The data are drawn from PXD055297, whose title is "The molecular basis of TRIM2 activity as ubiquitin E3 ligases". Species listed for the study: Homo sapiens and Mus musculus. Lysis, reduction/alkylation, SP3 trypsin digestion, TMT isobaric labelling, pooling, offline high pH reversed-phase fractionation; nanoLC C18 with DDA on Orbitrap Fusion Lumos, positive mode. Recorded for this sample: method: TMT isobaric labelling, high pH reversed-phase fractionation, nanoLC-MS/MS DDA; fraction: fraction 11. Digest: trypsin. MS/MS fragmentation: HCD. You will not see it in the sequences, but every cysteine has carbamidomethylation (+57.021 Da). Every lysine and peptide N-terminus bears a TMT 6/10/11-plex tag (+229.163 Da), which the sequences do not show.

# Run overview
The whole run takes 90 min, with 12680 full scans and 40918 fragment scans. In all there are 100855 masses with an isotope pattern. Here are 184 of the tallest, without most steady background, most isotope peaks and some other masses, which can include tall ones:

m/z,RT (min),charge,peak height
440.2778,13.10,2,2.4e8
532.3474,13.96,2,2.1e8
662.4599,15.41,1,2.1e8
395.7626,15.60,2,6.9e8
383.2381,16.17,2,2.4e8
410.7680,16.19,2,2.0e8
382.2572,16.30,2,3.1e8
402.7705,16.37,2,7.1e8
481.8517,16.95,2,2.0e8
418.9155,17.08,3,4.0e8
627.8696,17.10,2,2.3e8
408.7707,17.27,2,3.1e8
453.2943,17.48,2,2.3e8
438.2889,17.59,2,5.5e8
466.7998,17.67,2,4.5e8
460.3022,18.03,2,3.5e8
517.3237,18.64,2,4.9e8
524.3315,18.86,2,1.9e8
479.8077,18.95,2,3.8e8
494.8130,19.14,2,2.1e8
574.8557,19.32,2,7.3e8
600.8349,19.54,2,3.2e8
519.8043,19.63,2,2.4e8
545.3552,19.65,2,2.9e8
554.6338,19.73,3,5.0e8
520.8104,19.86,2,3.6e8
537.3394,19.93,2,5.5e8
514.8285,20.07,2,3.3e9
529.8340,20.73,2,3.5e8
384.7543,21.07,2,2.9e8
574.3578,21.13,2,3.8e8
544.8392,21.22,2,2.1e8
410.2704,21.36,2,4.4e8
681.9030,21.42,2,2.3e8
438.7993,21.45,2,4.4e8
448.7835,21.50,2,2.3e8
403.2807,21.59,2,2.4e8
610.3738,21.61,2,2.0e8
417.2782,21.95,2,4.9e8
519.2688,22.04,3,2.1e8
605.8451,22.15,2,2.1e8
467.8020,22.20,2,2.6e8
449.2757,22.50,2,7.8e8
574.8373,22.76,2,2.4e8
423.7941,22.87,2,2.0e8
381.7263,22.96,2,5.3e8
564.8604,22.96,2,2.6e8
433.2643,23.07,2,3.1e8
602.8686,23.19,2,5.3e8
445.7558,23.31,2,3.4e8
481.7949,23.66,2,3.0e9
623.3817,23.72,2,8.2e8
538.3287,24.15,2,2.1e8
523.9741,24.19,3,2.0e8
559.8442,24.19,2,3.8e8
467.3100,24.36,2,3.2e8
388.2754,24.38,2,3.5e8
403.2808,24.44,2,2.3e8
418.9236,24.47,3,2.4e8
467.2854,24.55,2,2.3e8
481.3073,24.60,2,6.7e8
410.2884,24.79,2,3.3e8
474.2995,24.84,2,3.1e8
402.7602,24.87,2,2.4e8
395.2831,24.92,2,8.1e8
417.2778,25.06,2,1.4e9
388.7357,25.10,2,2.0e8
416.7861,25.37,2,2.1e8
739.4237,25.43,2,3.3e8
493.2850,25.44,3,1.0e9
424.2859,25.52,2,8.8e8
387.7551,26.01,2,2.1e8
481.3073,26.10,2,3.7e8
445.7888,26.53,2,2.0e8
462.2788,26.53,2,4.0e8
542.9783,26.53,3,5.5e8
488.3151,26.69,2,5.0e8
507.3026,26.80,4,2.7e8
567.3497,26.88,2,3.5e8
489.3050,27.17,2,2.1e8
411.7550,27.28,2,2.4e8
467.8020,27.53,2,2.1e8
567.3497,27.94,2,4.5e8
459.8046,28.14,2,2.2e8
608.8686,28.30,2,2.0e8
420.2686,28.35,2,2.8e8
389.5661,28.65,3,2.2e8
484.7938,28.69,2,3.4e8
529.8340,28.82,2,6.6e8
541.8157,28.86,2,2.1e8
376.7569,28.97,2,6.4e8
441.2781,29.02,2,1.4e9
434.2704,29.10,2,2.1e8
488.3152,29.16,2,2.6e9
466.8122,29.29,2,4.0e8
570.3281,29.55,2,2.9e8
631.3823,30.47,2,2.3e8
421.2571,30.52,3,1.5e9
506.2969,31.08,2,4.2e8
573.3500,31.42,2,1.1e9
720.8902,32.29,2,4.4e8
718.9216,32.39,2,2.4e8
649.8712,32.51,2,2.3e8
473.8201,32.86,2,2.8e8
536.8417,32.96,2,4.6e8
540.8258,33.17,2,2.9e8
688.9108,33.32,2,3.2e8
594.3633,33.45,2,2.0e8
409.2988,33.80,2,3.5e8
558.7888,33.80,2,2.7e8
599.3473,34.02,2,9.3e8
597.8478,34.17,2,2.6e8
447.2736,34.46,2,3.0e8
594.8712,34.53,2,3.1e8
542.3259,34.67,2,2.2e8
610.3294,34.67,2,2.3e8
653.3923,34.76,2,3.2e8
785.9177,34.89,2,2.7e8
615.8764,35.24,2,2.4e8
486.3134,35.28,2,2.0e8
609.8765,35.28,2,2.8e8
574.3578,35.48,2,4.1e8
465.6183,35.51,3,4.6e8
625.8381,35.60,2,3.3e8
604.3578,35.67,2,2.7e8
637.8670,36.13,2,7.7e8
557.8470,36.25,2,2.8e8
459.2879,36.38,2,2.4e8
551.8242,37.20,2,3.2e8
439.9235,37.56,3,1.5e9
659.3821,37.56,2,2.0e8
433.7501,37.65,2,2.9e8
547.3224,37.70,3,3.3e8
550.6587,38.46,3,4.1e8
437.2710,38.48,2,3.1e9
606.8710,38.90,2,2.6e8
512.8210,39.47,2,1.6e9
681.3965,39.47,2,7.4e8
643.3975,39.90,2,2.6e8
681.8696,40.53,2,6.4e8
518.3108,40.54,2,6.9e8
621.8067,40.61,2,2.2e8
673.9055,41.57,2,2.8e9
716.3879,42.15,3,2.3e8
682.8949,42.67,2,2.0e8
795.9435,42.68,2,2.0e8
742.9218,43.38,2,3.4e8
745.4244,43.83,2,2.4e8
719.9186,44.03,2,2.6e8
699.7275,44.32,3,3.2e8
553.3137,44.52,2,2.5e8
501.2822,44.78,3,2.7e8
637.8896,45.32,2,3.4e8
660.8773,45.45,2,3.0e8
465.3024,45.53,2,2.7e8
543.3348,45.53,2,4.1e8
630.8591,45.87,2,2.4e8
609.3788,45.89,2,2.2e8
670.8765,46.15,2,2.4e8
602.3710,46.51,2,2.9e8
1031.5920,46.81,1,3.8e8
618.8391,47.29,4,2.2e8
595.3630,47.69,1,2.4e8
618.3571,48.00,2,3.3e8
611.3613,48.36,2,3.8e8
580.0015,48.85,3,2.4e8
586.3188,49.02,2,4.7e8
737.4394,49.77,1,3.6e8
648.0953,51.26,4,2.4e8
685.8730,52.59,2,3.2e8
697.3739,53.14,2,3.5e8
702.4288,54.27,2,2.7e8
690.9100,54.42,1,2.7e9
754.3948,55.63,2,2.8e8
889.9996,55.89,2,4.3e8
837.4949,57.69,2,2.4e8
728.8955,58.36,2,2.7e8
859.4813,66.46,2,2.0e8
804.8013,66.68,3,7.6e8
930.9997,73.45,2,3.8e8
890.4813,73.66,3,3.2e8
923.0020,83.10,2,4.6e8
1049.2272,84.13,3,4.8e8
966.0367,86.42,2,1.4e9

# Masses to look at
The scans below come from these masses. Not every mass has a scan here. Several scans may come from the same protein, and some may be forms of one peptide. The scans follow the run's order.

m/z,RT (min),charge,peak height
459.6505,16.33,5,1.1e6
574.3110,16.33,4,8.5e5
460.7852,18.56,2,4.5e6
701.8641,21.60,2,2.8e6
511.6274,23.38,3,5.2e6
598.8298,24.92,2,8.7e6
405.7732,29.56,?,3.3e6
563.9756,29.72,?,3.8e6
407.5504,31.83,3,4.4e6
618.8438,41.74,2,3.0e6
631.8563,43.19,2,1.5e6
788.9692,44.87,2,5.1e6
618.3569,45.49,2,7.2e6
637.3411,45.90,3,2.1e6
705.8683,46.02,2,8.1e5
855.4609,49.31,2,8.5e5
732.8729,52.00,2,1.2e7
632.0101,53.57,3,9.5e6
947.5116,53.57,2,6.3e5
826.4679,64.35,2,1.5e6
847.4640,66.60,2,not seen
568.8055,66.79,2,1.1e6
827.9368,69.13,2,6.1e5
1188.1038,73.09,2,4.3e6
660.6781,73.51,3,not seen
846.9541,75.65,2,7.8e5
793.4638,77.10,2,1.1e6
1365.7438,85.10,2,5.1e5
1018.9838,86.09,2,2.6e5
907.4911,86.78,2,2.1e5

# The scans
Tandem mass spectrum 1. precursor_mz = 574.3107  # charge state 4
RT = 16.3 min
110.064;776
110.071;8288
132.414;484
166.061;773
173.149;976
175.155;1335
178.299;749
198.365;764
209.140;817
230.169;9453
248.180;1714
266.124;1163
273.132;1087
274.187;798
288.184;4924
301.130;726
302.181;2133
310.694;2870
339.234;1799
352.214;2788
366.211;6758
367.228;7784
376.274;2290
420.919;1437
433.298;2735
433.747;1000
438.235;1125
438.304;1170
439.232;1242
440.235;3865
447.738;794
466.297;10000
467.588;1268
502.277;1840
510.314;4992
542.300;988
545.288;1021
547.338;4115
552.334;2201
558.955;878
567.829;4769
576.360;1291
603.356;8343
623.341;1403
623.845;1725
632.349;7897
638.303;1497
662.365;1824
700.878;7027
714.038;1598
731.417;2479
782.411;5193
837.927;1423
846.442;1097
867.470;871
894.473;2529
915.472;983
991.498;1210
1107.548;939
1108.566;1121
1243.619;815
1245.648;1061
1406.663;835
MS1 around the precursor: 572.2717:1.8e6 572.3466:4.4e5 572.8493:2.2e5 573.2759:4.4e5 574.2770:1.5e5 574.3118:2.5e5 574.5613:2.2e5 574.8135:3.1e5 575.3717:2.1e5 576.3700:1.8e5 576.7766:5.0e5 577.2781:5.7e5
Leading candidate: HVHQYHEDKDNGK
Estimated probability: 0.99
Fragment ions: y1 at 376.274 | y2 at 433.298 | y3 at 547.338 | y4 at 662.365 | y5(2+) at 510.314 | y6(2+) at 567.829 | y7(2+) at 632.349 | y8(2+) at 700.878 | y8(3+) at 467.588 | y9(2+) at 782.411 | y10(2+) at 846.442 | b1 at 367.228 | b2 at 466.297 | b3 at 603.356 | b3(2+) at 302.181 | b4 at 731.417 | b4(2+) at 366.211 | b5 at 894.473 | b5(2+) at 447.738 | b8(2+) at 638.303 | y7-H2O(2+) at 623.341 | y10-NH3(2+) at 837.927 | b5-NH3(2+) at 439.232 | a1 at 339.234 | a2 at 438.304 | internal HQ at 266.124 | internal YH-CO at 273.132 | internal YH at 301.130 | imm(H) at 110.071 | intact tag at 230.169 | y7-H2O(2+)+i at 623.845

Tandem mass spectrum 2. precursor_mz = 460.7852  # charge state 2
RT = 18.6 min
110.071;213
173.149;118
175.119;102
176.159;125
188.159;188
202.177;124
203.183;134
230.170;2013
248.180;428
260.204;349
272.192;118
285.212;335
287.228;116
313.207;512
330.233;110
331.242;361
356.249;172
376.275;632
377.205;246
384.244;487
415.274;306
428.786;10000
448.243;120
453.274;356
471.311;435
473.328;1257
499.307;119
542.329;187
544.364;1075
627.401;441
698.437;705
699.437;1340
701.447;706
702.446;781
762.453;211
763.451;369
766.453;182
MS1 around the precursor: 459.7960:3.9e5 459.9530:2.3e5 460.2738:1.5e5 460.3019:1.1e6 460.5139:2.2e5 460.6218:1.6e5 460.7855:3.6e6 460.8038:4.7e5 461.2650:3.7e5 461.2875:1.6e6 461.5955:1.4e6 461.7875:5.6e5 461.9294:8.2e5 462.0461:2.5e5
Leading candidate: no reliable match

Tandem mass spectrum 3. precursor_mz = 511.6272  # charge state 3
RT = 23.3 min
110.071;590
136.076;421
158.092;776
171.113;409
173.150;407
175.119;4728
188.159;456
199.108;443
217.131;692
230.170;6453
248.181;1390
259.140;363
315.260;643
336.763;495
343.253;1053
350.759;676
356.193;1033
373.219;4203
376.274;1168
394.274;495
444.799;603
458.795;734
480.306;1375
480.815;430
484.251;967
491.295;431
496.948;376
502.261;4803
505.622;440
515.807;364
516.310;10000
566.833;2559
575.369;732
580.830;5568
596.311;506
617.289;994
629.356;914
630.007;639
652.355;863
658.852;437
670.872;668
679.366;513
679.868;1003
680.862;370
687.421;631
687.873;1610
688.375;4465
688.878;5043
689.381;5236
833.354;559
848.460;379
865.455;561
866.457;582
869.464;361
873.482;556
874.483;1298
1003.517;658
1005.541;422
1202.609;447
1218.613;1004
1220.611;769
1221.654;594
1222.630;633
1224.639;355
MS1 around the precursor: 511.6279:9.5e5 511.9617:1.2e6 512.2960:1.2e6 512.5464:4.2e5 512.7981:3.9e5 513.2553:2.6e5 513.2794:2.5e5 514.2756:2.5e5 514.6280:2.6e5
Leading candidate: LKSEDEPTR
Estimated probability: 0.99
Fragment ions: y1 at 175.119 | y3 at 373.219 | y4 at 502.261 | y5 at 617.289 | y7 at 833.354 | b1 at 343.253 | b2(2+) at 350.759 | b3(2+) at 394.274 | b4(2+) at 458.795 | b5(2+) at 516.310 | b6(2+) at 580.830 | b7(2+) at 629.356 | y1-NH3 at 158.092 | y2-NH3 at 259.140 | y3-NH3 at 356.193 | y4-H2O at 484.251 | b8-H2O(2+) at 670.872 | a1 at 315.260 | precursor-H2O(3+) at 505.622 | internal PT-CO at 171.113 | internal PT at 199.108 | intact tag at 230.170

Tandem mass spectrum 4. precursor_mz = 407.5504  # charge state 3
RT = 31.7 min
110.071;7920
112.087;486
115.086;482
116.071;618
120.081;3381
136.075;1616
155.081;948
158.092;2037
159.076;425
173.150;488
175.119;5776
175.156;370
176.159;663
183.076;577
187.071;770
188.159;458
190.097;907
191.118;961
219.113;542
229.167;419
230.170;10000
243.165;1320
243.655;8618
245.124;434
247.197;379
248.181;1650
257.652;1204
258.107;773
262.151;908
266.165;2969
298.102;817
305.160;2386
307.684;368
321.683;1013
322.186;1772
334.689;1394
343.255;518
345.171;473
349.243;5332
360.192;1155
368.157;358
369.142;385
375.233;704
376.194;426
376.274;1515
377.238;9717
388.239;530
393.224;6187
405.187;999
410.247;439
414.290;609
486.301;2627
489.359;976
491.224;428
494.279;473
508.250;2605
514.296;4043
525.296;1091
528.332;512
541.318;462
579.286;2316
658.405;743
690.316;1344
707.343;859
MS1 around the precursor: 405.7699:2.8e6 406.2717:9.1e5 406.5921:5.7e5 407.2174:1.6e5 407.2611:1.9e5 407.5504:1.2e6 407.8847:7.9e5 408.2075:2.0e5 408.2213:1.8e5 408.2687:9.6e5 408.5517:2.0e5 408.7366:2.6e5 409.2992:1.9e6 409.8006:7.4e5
Leading candidate: FHQADAFR
Estimated probability: 0.99
Fragment ions: y1 at 175.119 | y2 at 322.186 | y3 at 393.224 | y4 at 508.250 | y5 at 579.286 | y6 at 707.343 | b1 at 377.238 | b2 at 514.296 | b2(2+) at 257.652 | b3(2+) at 321.683 | y1-NH3 at 158.092 | y2-NH3 at 305.160 | y3-NH3 at 376.194 | y4-NH3 at 491.224 | y6-NH3 at 690.316 | y6-H2O(2+) at 345.171 | a1 at 349.243 | a2 at 486.301 | internal AD-CO at 159.076 | internal AD at 187.071 | internal AF-CO at 191.118 | internal AF at 219.113 | internal ADA at 258.107 | imm(H) at 110.071 | imm(R-NH3) at 112.087 | imm(F) at 120.081 | intact tag at 230.170

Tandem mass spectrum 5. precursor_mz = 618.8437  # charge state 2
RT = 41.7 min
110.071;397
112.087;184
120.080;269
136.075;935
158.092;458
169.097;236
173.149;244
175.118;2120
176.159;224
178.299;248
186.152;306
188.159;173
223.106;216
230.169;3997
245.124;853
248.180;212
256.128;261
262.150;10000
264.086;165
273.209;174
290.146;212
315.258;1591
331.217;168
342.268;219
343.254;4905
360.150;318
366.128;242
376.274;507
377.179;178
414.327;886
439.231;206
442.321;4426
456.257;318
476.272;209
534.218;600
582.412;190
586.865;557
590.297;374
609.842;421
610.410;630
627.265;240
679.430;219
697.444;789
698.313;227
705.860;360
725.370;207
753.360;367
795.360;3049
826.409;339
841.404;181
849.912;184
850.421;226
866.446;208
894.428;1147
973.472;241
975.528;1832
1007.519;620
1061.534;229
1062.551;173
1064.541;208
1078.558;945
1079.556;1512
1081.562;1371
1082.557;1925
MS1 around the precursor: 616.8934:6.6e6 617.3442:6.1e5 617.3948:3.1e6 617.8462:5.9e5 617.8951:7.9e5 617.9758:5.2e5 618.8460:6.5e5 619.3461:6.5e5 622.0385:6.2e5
Leading candidate: LVPASYDSR
Estimated probability: 0.99
Fragment ions: y1 at 175.118 | y2 at 262.150 | y3 at 377.179 | y5 at 627.265 | y6 at 698.313 | y7 at 795.360 | y8 at 894.428 | b1 at 343.254 | b2 at 442.321 | b4 at 610.410 | b5 at 697.444 | b7 at 975.528 | b8 at 1062.551 | y1-NH3 at 158.092 | y2-NH3 at 245.124 | y3-NH3 at 360.150 | b5-H2O at 679.430 | a1 at 315.258 | a2 at 414.327 | a4 at 582.412 | precursor-H2O(2+) at 609.842 | internal PA at 169.097 | internal PAS at 256.128 | internal SYD at 366.128 | internal PASYD at 534.218 | imm(R-NH3) at 112.087 | imm(Y) at 136.075 | intact tag at 230.169

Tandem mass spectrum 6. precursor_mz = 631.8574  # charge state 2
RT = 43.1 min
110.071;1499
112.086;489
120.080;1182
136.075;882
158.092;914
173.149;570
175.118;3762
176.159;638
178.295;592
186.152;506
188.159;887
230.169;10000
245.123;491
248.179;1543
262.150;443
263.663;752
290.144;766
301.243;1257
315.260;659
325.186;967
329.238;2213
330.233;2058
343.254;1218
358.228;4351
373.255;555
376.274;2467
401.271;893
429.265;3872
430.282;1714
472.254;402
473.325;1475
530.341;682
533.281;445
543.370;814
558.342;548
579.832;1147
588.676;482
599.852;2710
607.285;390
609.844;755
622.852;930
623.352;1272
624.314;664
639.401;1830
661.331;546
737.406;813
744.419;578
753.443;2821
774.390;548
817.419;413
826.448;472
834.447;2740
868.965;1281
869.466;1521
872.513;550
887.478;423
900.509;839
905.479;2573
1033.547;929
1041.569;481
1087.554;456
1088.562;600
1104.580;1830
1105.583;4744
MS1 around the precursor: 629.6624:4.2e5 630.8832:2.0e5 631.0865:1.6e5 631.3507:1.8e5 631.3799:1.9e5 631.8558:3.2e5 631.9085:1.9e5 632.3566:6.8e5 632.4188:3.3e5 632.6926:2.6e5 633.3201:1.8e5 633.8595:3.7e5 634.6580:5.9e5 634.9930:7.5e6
Leading candidate: QAPINFTSR
Estimated probability: 0.99
Fragment ions: y1 at 175.118 | y2 at 262.150 | y5 at 624.314 | y7 at 834.447 | y8 at 905.479 | b1 at 358.228 | b2 at 429.265 | b4 at 639.401 | b5 at 753.443 | b6 at 900.509 | y1-NH3 at 158.092 | y2-NH3 at 245.123 | y5-NH3 at 607.285 | y7-NH3 at 817.419 | y8-H2O at 887.478 | a1 at 330.233 | a2 at 401.271 | a6 at 872.513 | precursor-H2O(2+) at 622.852 | precursor-NH3(2+) at 623.352 | internal PIN at 325.186 | internal PINF at 472.254 | imm(R-NH3) at 112.086 | imm(F) at 120.080 | intact tag at 230.169

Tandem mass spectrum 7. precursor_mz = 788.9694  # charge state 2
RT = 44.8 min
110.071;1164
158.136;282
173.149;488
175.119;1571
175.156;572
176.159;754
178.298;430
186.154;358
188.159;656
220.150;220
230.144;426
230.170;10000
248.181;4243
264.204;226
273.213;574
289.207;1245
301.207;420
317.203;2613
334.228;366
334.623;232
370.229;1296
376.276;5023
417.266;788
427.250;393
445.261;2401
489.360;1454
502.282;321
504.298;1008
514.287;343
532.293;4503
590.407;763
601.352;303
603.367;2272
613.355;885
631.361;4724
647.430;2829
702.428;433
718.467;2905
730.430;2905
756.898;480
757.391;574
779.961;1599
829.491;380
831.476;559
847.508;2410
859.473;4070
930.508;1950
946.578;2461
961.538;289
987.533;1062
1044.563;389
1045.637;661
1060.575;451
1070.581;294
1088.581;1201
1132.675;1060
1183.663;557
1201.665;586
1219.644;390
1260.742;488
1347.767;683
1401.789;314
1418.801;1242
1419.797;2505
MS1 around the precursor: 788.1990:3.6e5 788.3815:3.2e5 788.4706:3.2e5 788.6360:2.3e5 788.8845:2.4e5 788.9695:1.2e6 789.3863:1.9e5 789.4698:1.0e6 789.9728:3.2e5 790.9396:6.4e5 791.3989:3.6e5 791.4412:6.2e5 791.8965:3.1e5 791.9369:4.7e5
Leading candidate: SQSVVEAGTLK
Estimated probability: 0.99
Fragment ions: y1 at 376.276 | y2 at 489.360 | y3 at 590.407 | y4 at 647.430 | y5 at 718.467 | y6 at 847.508 | y7 at 946.578 | y8 at 1045.637 | y9 at 1132.675 | y10 at 1260.742 | b1 at 317.203 | b2 at 445.261 | b3 at 532.293 | b4 at 631.361 | b5 at 730.430 | b6 at 859.473 | b7 at 930.508 | b8 at 987.533 | b9 at 1088.581 | b10 at 1201.665 | y6-H2O at 829.491 | b2-H2O at 427.250 | b3-H2O at 514.287 | b4-H2O at 613.355 | b10-H2O at 1183.663 | a1 at 289.207 | a2 at 417.266 | a3 at 504.298 | a4 at 603.367 | a6 at 831.476 | precursor-H2O(2+) at 779.961 | intact tag at 230.170

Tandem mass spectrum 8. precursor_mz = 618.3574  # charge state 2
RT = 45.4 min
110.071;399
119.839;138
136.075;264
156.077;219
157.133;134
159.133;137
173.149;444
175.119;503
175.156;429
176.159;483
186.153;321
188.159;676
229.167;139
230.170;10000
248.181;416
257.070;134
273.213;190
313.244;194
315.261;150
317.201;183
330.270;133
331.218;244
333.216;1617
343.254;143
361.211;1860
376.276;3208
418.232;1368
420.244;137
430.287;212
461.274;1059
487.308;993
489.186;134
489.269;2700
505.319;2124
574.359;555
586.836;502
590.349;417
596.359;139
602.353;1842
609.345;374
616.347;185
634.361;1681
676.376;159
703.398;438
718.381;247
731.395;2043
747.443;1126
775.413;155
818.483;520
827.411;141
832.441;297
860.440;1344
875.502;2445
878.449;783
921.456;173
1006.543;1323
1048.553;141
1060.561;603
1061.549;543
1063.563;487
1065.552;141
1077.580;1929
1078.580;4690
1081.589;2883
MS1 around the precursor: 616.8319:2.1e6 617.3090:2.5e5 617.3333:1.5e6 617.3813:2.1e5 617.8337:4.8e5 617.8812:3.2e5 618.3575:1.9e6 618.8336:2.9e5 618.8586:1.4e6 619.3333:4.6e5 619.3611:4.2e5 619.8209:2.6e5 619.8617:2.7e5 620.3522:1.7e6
Leading candidate: MGALEEK
Estimated probability: 0.99
Fragment ions: y1 at 376.276 | y2 at 505.319 | y3 at 634.361 | y4 at 747.443 | y5 at 818.483 | y6 at 875.502 | b1 at 361.211 | b2 at 418.232 | b3 at 489.269 | b4 at 602.353 | b5 at 731.395 | b6 at 860.440 | y2-H2O at 487.308 | y3-H2O at 616.347 | a1 at 333.216 | a3 at 461.274 | a4 at 574.359 | a5 at 703.398 | a6 at 832.441 | intact tag at 230.170

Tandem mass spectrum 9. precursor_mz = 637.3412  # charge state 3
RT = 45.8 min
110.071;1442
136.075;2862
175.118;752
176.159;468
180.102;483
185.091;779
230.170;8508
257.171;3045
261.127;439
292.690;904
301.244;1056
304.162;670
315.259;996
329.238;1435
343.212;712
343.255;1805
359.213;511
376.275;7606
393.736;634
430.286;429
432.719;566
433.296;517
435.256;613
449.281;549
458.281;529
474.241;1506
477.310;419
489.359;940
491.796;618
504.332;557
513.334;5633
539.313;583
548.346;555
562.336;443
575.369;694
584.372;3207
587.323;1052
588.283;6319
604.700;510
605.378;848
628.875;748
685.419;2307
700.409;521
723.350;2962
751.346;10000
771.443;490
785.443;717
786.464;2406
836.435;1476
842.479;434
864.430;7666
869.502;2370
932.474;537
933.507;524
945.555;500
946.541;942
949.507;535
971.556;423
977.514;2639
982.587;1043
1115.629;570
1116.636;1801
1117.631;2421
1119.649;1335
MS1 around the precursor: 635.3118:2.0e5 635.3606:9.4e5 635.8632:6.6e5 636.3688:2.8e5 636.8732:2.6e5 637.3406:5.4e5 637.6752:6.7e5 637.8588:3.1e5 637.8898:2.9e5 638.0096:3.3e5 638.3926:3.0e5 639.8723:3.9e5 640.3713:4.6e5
Leading candidate: EDNYIIM(ox)TTAHK
Estimated probability: 0.99
Fragment ions: y1 at 376.275 | y2 at 513.334 | y2(2+) at 257.171 | y3 at 584.372 | y3(2+) at 292.690 | y4 at 685.419 | y4(2+) at 343.212 | y5 at 786.464 | y5(2+) at 393.736 | y6 at 933.507 | b1 at 359.213 | b2 at 474.241 | b3 at 588.283 | b4 at 751.346 | b5 at 864.430 | b6 at 977.514 | y6-CH4SO at 869.502 | y7-CH4SO at 982.587 | a4 at 723.350 | a5 at 836.435 | internal IM(ox) at 261.127 | imm(H) at 110.071 | imm(Y) at 136.075 | intact tag at 230.170
Probable co-eluting peptide: VEEIAAGK/2 at m/z 637.89, with y2 at 433.296 | b2 at 458.281 | y3 at 504.332 | y4 at 575.369 | b3 at 587.323 | b4 at 700.409 | b5 at 771.443 | b6 at 842.479 | y7 at 946.541

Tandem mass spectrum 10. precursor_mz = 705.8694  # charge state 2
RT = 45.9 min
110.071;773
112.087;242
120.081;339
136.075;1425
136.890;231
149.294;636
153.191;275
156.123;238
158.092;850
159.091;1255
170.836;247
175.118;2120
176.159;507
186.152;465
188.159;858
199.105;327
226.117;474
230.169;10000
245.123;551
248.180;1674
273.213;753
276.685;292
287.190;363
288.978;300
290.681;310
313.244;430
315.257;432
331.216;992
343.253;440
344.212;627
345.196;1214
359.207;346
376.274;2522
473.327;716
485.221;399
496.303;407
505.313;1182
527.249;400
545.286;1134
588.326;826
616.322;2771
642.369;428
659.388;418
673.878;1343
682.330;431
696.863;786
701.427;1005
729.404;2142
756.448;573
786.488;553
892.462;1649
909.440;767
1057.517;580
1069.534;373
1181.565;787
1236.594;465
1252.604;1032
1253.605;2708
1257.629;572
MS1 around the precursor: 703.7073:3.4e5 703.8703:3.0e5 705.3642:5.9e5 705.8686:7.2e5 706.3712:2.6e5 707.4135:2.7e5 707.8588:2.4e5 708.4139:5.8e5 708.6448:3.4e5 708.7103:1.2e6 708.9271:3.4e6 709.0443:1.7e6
Leading candidate: GGSNAIYWASR
Estimated probability: 0.85
Fragment ions: y1 at 175.118 | y5 at 682.330 | b1 at 287.190 | b2 at 344.212 | b4 at 545.286 | b5 at 616.322 | b6 at 729.404 | b7 at 892.462 | y1-NH3 at 158.092 | y2-NH3 at 245.123 | a5 at 588.326 | precursor-H2O(2+) at 696.863 | imm(R-NH3) at 112.087 | imm(Y) at 136.075 | imm(W) at 159.091 | intact tag at 230.169

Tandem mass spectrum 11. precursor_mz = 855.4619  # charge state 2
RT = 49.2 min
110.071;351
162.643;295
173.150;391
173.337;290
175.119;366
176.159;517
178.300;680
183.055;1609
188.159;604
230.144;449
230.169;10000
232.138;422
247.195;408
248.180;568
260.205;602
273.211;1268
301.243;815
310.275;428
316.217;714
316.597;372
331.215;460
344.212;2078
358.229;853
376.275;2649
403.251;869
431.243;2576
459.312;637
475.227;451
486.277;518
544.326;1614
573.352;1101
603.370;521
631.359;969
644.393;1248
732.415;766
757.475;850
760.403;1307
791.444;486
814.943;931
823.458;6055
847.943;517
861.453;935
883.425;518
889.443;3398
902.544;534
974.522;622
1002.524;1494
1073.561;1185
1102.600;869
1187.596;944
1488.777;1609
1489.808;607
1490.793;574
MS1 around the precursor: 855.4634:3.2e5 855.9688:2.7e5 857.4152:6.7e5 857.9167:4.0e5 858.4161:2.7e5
Leading candidate: NSLSEEIANM(ox)K
Estimated probability: 0.99
Fragment ions: y1 at 376.275 | b1 at 344.212 | b2 at 431.243 | b3 at 544.326 | b4 at 631.359 | b5 at 760.403 | b6 at 889.443 | b7 at 1002.524 | b8 at 1073.561 | b9 at 1187.596 | y2-CH4SO at 459.312 | y3-CH4SO at 573.352 | y4-CH4SO at 644.393 | y5-CH4SO at 757.475 | a1 at 316.217 | a2 at 403.251 | a6 at 861.453 | precursor-CH4SO(2+) at 823.458 | intact tag at 230.169

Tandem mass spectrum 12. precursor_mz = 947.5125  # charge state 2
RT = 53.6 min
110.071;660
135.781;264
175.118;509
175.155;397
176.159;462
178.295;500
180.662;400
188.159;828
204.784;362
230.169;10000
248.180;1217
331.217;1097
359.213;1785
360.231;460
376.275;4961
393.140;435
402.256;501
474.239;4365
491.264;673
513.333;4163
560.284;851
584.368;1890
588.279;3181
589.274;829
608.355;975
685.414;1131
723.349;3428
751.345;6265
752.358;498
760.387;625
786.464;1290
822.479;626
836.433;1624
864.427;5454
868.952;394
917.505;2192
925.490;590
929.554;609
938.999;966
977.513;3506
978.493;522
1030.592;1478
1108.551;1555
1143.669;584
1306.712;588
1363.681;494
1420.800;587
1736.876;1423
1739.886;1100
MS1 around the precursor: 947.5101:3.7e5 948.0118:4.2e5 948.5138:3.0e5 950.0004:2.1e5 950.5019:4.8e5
Compared with scan 9, the neutral mass is about 15.99 Da lighter. The peaks in common include scan 9's b4, b5, b6, y1, y2, y3, y4 and y5. Shifted by that mass: that scan's y6 to 917.505.
Leading candidate: EDNYIIMTTAHK
Estimated probability: 0.99
Fragment ions: y1 at 376.275 | y2 at 513.333 | y3 at 584.368 | y4 at 685.414 | y5 at 786.464 | y6 at 917.505 | y7 at 1030.592 | y8 at 1143.669 | b1 at 359.213 | b2 at 474.239 | b3 at 588.279 | b4 at 751.345 | b5 at 864.427 | b6 at 977.513 | b7 at 1108.551 | b10-H2O at 1363.681 | a1 at 331.217 | a3 at 560.284 | a4 at 723.349 | a5 at 836.433 | precursor-NH3(2+) at 938.999 | internal DNY at 393.140 | imm(H) at 110.071 | intact tag at 230.169

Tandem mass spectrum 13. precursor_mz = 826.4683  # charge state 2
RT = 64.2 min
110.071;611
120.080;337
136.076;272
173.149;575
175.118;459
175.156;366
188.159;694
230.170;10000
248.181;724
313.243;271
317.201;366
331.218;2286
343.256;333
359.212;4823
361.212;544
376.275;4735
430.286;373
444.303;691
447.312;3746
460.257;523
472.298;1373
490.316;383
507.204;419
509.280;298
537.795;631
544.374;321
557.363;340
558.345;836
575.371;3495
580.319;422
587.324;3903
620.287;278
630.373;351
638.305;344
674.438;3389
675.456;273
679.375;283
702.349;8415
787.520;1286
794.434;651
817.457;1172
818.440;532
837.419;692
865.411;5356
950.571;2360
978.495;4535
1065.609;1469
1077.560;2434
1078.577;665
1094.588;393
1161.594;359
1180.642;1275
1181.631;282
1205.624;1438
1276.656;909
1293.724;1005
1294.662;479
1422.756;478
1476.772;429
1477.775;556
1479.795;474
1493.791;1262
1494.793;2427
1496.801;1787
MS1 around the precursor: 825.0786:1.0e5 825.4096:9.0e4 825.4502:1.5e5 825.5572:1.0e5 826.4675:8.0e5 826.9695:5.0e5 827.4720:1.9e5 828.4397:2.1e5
Leading candidate: EIDDYIVQAK
Estimated probability: 0.99
Fragment ions: y1 at 376.275 | y2 at 447.312 | y3 at 575.371 | y4 at 674.438 | y5 at 787.520 | y7 at 1065.609 | y8 at 1180.642 | y9 at 1293.724 | b1 at 359.212 | b2 at 472.298 | b3 at 587.324 | b4 at 702.349 | b5 at 865.411 | b6 at 978.495 | b7 at 1077.560 | b8 at 1205.624 | b9 at 1276.656 | y2-NH3 at 430.286 | y3-H2O at 557.363 | y3-NH3 at 558.345 | a1 at 331.218 | a2 at 444.303 | a5 at 837.419 | precursor-H2O(2+) at 817.457 | internal IDDY at 507.204 | imm(Y) at 136.076 | intact tag at 230.170

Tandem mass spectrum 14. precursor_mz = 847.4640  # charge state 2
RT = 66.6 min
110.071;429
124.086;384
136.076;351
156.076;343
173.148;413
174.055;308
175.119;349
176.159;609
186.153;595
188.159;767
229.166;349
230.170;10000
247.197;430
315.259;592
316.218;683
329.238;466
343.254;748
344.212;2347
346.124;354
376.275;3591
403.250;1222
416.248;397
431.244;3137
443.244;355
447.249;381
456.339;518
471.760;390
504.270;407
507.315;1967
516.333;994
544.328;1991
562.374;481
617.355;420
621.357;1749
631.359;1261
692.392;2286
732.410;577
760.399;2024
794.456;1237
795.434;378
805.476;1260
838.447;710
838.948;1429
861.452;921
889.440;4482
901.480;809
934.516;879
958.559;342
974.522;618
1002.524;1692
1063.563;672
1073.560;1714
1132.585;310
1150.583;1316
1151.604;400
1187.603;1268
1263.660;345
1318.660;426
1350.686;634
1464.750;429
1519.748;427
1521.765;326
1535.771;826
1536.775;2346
Compared with scan 11, this peptide measures about 16.00 Da lighter. Recurring here: scan 11's b3, b4, b5, b6, b7, b8, b9 and y1.
Leading candidate: NSLSEEIANMK
Estimated probability: 0.99
Fragment ions: y1 at 376.275 | y2 at 507.315 | y3 at 621.357 | y4 at 692.392 | y5 at 805.476 | y6 at 934.516 | y7 at 1063.563 | y8 at 1150.583 | y9 at 1263.660 | b1 at 344.212 | b2 at 431.244 | b3 at 544.328 | b4 at 631.359 | b5 at 760.399 | b6 at 889.440 | b7 at 1002.524 | b8 at 1073.560 | b9 at 1187.603 | b10 at 1318.660 | y8-H2O at 1132.585 | a1 at 316.218 | a3 at 516.333 | a5 at 732.410 | a6 at 861.452 | precursor-H2O(2+) at 838.447 | precursor-NH3(2+) at 838.948 | internal SEE at 346.124 | intact tag at 230.170

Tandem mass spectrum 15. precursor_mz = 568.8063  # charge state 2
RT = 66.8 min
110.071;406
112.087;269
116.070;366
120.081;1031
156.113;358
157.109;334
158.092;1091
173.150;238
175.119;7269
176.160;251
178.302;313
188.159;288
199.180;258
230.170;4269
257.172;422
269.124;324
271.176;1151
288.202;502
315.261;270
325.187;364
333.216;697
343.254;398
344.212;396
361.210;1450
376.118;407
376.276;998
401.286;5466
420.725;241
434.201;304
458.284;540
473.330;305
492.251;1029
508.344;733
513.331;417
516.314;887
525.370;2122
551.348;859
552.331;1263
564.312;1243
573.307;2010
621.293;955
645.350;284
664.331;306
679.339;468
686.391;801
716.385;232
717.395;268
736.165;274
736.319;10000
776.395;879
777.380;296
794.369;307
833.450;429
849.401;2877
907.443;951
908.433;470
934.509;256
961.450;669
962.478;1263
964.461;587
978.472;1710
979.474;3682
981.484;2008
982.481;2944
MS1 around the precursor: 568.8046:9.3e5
Leading candidate: MMEDILR
Estimated probability: 0.99
Fragment ions: y1 at 175.119 | y2 at 288.202 | y3 at 401.286 | y4 at 516.314 | y5 at 645.350 | y6 at 776.395 | b1 at 361.210 | b2 at 492.251 | b3 at 621.293 | b4 at 736.319 | b5 at 849.401 | b6 at 962.478 | y1-H2O at 157.109 | y1-NH3 at 158.092 | y2-NH3 at 271.176 | a1 at 333.216 | internal MED at 376.118 | imm(R-NH3) at 112.087 | intact tag at 230.170

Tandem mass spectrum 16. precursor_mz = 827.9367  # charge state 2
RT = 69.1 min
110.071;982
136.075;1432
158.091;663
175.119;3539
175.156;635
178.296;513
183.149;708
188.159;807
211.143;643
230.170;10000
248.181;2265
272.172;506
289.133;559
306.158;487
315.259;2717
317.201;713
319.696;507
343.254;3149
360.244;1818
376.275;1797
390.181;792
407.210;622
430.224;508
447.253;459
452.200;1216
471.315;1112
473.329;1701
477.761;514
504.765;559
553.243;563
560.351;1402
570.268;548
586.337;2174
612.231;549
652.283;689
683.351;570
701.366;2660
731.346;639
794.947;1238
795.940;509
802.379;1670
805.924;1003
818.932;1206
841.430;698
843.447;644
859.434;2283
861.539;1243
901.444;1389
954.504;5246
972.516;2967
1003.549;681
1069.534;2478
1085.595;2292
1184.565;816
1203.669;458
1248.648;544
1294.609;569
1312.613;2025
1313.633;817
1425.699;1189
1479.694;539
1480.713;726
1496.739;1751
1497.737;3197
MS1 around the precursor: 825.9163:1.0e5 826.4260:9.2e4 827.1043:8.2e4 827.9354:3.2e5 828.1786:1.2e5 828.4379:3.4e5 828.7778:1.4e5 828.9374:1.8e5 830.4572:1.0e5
Leading candidate: IQDDGTLLYTMR
Estimated probability: 0.99
Fragment ions: y1 at 175.119 | y2 at 306.158 | y3 at 407.210 | y4 at 570.268 | y5 at 683.351 | y8 at 954.504 | y8(2+) at 477.761 | y9 at 1069.534 | y10 at 1184.565 | y11 at 1312.613 | b1 at 343.254 | b2 at 471.315 | b3 at 586.337 | b4 at 701.366 | b6 at 859.434 | b7 at 972.516 | b8 at 1085.595 | b9 at 1248.648 | y1-NH3 at 158.091 | y2-NH3 at 289.133 | y3-NH3 at 390.181 | y4-NH3 at 553.243 | y11-H2O at 1294.609 | b6-H2O at 841.430 | a1 at 315.259 | precursor-H2O(2+) at 818.932 | imm(Y) at 136.075 | intact tag at 230.170

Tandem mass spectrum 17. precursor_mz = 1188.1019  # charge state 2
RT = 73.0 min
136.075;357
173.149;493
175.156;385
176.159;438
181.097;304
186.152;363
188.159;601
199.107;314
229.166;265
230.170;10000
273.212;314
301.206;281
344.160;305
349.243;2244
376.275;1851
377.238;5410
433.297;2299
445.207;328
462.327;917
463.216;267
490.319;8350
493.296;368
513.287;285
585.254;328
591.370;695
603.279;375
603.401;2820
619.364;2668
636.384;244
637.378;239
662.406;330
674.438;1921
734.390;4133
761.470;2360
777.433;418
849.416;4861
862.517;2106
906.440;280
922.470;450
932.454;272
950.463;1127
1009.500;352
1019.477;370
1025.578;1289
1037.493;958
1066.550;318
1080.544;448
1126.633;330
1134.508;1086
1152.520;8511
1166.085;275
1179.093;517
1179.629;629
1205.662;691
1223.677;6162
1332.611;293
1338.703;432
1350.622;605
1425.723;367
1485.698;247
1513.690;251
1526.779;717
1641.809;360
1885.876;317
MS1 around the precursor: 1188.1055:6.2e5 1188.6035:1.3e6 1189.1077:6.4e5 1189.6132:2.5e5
Leading candidate: FLEDDTSDPTYTSALGGK
Estimated probability: 0.99
Fragment ions: y1 at 376.275 | y2 at 433.297 | y4 at 603.401 | y5 at 674.438 | y6 at 761.470 | y7 at 862.517 | y8 at 1025.578 | y9 at 1126.633 | y10 at 1223.677 | y11 at 1338.703 | y13 at 1526.779 | y14 at 1641.809 | b1 at 377.238 | b2 at 490.319 | b3 at 619.364 | b4 at 734.390 | b5 at 849.416 | b6 at 950.463 | b7 at 1037.493 | b8 at 1152.520 | b10 at 1350.622 | b11 at 1513.690 | b15 at 1885.876 | y10-H2O at 1205.662 | b6-H2O at 932.454 | b7-H2O at 1019.477 | b8-H2O at 1134.508 | b10-H2O at 1332.611 | a1 at 349.243 | a2 at 462.327 | a3 at 591.370 | a6 at 922.470 | a7 at 1009.500 | a11 at 1485.698 | precursor-H2O(2+) at 1179.093 | internal PT-H2O at 181.097 | internal PT at 199.107 | internal PTYT at 463.216 | imm(Y) at 136.075 | intact tag at 230.170

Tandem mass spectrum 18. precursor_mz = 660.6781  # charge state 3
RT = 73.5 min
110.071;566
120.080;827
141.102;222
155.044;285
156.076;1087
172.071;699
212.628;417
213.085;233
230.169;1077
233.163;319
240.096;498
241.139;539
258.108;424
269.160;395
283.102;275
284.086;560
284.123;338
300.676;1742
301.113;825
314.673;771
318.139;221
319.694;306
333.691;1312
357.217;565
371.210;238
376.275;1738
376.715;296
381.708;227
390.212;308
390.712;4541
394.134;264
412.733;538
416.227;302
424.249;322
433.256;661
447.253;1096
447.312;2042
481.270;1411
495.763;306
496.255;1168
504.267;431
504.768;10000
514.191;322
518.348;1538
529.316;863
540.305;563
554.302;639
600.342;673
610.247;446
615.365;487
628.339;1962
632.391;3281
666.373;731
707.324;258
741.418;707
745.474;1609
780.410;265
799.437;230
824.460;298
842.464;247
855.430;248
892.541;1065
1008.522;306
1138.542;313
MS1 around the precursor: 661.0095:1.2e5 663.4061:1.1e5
Leading candidate: GHGFITPADGGPDIFLH
Estimated probability: 0.99
Fragment ions: y1 at 156.076 | y2 at 269.160 | y3 at 416.227 | y4 at 529.316 | y8 at 855.430 | y11 at 1138.542 | b2 at 424.249 | b2(2+) at 212.628 | b3 at 481.270 | b3(2+) at 241.139 | b4 at 628.339 | b4(2+) at 314.673 | b5 at 741.418 | b5(2+) at 371.210 | b6 at 842.464 | b6-H2O at 824.460 | b6-H2O(2+) at 412.733 | a4 at 600.342 | internal PAD at 284.123 | internal ADGG at 301.113 | imm(H) at 110.071 | imm(F) at 120.080 | intact tag at 230.169

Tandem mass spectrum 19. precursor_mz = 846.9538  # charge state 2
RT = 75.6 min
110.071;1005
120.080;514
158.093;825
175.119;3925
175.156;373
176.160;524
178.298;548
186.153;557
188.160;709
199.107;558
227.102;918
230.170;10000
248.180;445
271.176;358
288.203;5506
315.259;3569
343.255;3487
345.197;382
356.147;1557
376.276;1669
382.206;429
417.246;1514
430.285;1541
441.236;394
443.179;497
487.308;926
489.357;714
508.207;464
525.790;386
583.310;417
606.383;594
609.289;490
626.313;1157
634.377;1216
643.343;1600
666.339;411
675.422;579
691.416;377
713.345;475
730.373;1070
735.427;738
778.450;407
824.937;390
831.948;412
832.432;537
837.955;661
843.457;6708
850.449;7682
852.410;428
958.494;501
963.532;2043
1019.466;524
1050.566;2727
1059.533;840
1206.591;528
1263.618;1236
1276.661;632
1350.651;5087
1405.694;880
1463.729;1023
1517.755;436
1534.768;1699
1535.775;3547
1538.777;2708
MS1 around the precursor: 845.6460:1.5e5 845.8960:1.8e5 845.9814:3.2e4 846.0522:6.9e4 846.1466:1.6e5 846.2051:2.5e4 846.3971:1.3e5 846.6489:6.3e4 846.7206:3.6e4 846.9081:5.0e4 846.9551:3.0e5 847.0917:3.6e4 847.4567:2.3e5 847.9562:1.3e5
Leading candidate: ISGFTDISPEELR
Estimated probability: 0.99
Fragment ions: y1 at 175.119 | y2 at 288.203 | y3 at 417.246 | y5 at 643.343 | y6 at 730.373 | y7 at 843.457 | y9 at 1059.533 | y10 at 1206.591 | y11 at 1263.618 | y12 at 1350.651 | b1 at 343.255 | b2 at 430.285 | b3 at 487.308 | b4 at 634.377 | b5 at 735.427 | b6 at 850.449 | b7 at 963.532 | b8 at 1050.566 | b10 at 1276.661 | b11 at 1405.694 | y1-NH3 at 158.093 | y2-NH3 at 271.176 | y5-NH3 at 626.313 | y6-NH3 at 713.345 | b6-H2O at 832.432 | a1 at 315.259 | a4 at 606.383 | precursor-H2O(2+) at 837.955 | internal PE-CO at 199.107 | internal PE at 227.102 | internal PEE at 356.147 | internal SPEE at 443.179 | imm(F) at 120.080 | intact tag at 230.170

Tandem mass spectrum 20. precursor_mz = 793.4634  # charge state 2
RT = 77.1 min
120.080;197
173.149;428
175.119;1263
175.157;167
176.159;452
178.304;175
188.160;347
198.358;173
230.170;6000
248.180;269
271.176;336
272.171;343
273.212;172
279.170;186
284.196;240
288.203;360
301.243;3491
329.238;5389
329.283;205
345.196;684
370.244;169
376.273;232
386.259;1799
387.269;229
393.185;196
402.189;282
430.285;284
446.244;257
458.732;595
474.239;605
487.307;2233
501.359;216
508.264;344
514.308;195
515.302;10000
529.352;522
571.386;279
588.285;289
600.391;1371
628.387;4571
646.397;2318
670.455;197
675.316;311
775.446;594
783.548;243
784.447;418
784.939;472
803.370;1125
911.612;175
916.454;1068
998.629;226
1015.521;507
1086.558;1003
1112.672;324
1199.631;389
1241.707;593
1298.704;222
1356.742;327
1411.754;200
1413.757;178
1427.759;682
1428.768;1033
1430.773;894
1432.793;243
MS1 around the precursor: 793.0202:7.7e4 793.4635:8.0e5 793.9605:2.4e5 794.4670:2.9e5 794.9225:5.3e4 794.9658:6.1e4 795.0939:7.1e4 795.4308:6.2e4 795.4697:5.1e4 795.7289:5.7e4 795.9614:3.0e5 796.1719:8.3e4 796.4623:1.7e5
Leading candidate: DENSQLVAIVLR
Estimated probability: 0.90
Fragment ions: y1 at 175.119 | y2 at 288.203 | y3 at 387.269 | y5 at 571.386 | y6 at 670.455 | y7 at 783.548 | y8 at 911.612 | y9 at 998.629 | y10 at 1112.672 | y11 at 1241.707 | b1 at 345.196 | b2 at 474.239 | b3 at 588.285 | b4 at 675.316 | b5 at 803.370 | b6 at 916.454 | b7 at 1015.521 | b8 at 1086.558 | b9 at 1199.631 | b10 at 1298.704 | y2-NH3 at 271.176 | y3-NH3 at 370.244 | a2 at 446.244 | precursor-H2O(2+) at 784.447 | precursor-NH3(2+) at 784.939 | intact tag at 230.170

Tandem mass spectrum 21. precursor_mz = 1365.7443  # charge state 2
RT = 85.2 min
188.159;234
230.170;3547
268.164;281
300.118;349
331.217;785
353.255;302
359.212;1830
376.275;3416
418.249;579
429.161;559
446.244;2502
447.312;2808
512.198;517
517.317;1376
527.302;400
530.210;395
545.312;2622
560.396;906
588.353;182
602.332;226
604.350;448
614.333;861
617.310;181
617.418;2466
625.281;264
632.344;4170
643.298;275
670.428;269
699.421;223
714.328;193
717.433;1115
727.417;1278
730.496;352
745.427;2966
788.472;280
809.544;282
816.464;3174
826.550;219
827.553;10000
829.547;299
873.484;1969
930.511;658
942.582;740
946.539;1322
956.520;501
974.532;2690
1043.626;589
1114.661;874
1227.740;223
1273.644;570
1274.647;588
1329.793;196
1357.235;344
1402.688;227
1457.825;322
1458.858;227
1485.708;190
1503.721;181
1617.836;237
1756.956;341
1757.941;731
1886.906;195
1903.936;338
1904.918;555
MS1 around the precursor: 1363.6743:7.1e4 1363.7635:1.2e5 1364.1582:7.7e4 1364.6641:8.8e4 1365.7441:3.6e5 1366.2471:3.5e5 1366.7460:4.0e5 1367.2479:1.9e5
Leading candidate: ESVSLAGTPSDETLATDPLGLAK
Estimated probability: 0.99
Fragment ions: y1 at 376.275 | y2 at 447.312 | y3 at 560.396 | y4 at 617.418 | y5 at 730.496 | y6 at 827.553 | y7 at 942.582 | y8 at 1043.626 | y9 at 1114.661 | y10 at 1227.740 | y12 at 1457.825 | y15 at 1756.956 | b1 at 359.212 | b2 at 446.244 | b3 at 545.312 | b4 at 632.344 | b5 at 745.427 | b6 at 816.464 | b7 at 873.484 | b8 at 974.532 | b11 at 1273.644 | b12 at 1402.688 | b13 at 1503.721 | b17 at 1903.936 | b3-H2O at 527.302 | b4-H2O at 614.333 | b5-H2O at 727.417 | b8-H2O at 956.520 | a1 at 331.217 | a2 at 418.249 | a3 at 517.317 | a4 at 604.350 | a5 at 717.433 | a6 at 788.472 | a8 at 946.539 | precursor-NH3(2+) at 1357.235 | internal PLG at 268.164 | internal PSD at 300.118 | internal PSDE at 429.161 | internal PSDET at 530.210 | intact tag at 230.170 | b11+i at 1274.647

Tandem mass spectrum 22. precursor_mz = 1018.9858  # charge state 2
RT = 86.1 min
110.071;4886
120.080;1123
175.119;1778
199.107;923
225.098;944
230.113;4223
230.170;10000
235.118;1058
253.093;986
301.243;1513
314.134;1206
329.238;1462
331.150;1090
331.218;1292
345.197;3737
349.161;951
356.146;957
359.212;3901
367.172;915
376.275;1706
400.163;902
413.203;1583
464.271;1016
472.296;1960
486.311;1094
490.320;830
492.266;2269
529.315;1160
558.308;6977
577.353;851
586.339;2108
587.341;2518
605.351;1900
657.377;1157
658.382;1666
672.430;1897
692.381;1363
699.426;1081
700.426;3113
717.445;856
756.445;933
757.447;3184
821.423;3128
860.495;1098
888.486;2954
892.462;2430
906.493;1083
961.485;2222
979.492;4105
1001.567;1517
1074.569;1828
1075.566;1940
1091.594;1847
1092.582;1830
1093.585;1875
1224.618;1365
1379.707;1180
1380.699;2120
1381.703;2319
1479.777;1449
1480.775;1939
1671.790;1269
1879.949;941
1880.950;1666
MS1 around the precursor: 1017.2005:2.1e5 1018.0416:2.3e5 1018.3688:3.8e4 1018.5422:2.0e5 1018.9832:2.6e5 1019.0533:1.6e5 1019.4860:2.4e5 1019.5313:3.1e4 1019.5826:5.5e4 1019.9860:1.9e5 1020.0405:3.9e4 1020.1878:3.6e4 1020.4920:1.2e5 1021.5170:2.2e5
Leading candidate: DFLSEASIMGQFDHPN
Estimated probability: 0.99
Fragment ions: y2 at 230.113 | y3 at 367.172 | b1 at 345.197 | b2 at 492.266 | b3 at 605.351 | b4 at 692.381 | b5 at 821.423 | b6 at 892.462 | b7 at 979.492 | b8 at 1092.582 | y3-H2O at 349.161 | b3-H2O at 587.341 | b7-H2O at 961.485 | b8-H2O at 1074.569 | a2 at 464.271 | a3 at 577.353 | internal FDH at 400.163 | imm(H) at 110.071 | imm(F) at 120.080 | intact tag at 230.170 | b8-H2O+i at 1075.566 | b8+i at 1093.585

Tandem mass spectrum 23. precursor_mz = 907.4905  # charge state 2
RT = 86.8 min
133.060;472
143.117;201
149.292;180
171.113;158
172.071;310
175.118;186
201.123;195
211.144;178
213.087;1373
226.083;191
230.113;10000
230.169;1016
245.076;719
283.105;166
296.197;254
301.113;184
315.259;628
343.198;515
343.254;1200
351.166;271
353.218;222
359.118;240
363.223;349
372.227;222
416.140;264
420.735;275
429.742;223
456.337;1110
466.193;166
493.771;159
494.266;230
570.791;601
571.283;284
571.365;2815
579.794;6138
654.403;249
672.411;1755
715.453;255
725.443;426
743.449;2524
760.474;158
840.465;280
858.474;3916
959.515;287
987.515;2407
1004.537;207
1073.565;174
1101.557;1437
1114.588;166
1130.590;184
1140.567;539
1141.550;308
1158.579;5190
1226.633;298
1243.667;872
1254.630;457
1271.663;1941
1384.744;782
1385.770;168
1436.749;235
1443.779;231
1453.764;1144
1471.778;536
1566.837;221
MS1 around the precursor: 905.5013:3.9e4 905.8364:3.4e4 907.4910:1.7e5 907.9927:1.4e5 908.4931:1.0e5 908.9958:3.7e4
Leading candidate: ILDTADENGLLSLPN
Estimated probability: 0.99
Fragment ions: y1 at 133.060 | y2 at 230.113 | y3 at 343.198 | b1 at 343.254 | b2 at 456.337 | b3 at 571.365 | b4 at 672.411 | b5 at 743.449 | b6 at 858.474 | b7 at 987.515 | b8 at 1101.557 | b9 at 1158.579 | b10 at 1271.663 | b11 at 1384.744 | b12 at 1471.778 | y2-NH3 at 213.087 | b4-H2O at 654.403 | b5-H2O at 725.443 | b6-H2O at 840.465 | b9-H2O at 1140.567 | b9-NH3 at 1141.550 | b10-NH3 at 1254.630 | b12-H2O at 1453.764 | a1 at 315.259 | a5 at 715.453 | a8 at 1073.565 | a9 at 1130.590 | a10 at 1243.667 | a12 at 1443.779 | internal GL-CO at 143.117 | internal GL at 171.113 | internal NG at 172.071 | internal LS at 201.123 | internal LP at 211.144 | internal DE at 245.076 | internal ENG-H2O at 283.105 | internal ENG at 301.113 | internal DEN at 359.118 | internal DENG at 416.140 | intact tag at 230.169

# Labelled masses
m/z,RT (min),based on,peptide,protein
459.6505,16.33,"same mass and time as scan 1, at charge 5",HVHQYHEDKDNGK,Erlec1
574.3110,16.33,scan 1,HVHQYHEDKDNGK,Erlec1
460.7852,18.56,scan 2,unknown,-
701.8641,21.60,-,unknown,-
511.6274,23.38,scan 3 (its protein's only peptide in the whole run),LKSEDEPTR,Tnpo1 (or a close relative) (rests on one peptide)
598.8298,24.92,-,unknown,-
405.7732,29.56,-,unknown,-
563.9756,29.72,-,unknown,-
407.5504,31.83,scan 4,FHQADAFR,Clvs1
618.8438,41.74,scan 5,LVPASYDSR,Pdgfra
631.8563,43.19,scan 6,QAPINFTSR,Dcaf1
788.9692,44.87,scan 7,SQSVVEAGTLK,Clvs1
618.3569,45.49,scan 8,MGALEEK,Ppfia3
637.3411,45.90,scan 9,EDNYIIM(ox)TTAHK,Erlec1
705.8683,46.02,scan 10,GGSNAIYWASR,Dapk1
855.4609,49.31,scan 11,NSLSEEIANM(ox)K,Ppfia3
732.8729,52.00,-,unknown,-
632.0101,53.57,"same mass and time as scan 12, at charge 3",EDNYIIMTTAHK,Erlec1
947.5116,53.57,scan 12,EDNYIIMTTAHK,Erlec1
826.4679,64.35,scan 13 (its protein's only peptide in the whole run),EIDDYIVQAK,Reep3 (rests on one peptide)
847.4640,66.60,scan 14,NSLSEEIANMK,Ppfia3
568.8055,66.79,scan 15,MMEDILR,Ephb2
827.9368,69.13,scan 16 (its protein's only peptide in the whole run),IQDDGTLLYTMR,Gabra2 (rests on one peptide)
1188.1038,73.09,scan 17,FLEDDTSDPTYTSALGGK,Ephb2
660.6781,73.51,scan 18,GHGFITPADGGPDIFLH,Carhsp1
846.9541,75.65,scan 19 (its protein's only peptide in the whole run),ISGFTDISPEELR,Nup42 (rests on one peptide)
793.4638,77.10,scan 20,DENSQLVAIVLR,Dcaf1
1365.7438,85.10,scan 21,ESVSLAGTPSDETLATDPLGLAK,Ppfia3
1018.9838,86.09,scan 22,DFLSEASIMGQFDHPN,Ephb2 (or a close relative)
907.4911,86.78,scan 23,ILDTADENGLLSLPN,Erlec1

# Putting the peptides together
- Scans 1, 9, 12 and 23: 3 peptides of Endoplasmic reticulum lectin 1 (Erlec1, Q8VEH8). These scans cover residues 63-74, 361-373 and 469-483 of its 483 residues.
- Scans 4 and 7: 2 peptides of Clavesin-1 (Clvs1, Q9D4C9). These scans cover residues 85-92 and 327-337 of its 354 residues.
- Scans 6 and 20: 2 peptides of DDB1- and CUL4-associated factor 1 (Dcaf1, Q80TR8). These scans cover residues 166-177 and 1044-1052 of its 1506 residues.
- Scans 8, 11, 14 and 21: 3 peptides of Liprin-alpha-3 (Ppfia3, P60469). These scans cover residues 453-470 and 785-807 of its 1194 residues.
- Scans 15, 17 and 22: 3 peptides of Ephrin type-B receptor 2 (Ephb2, P54763). These scans cover residues 666-681, 770-787 and 949-955 of its 986 residues. 1 of the peptides could also come from a close relative.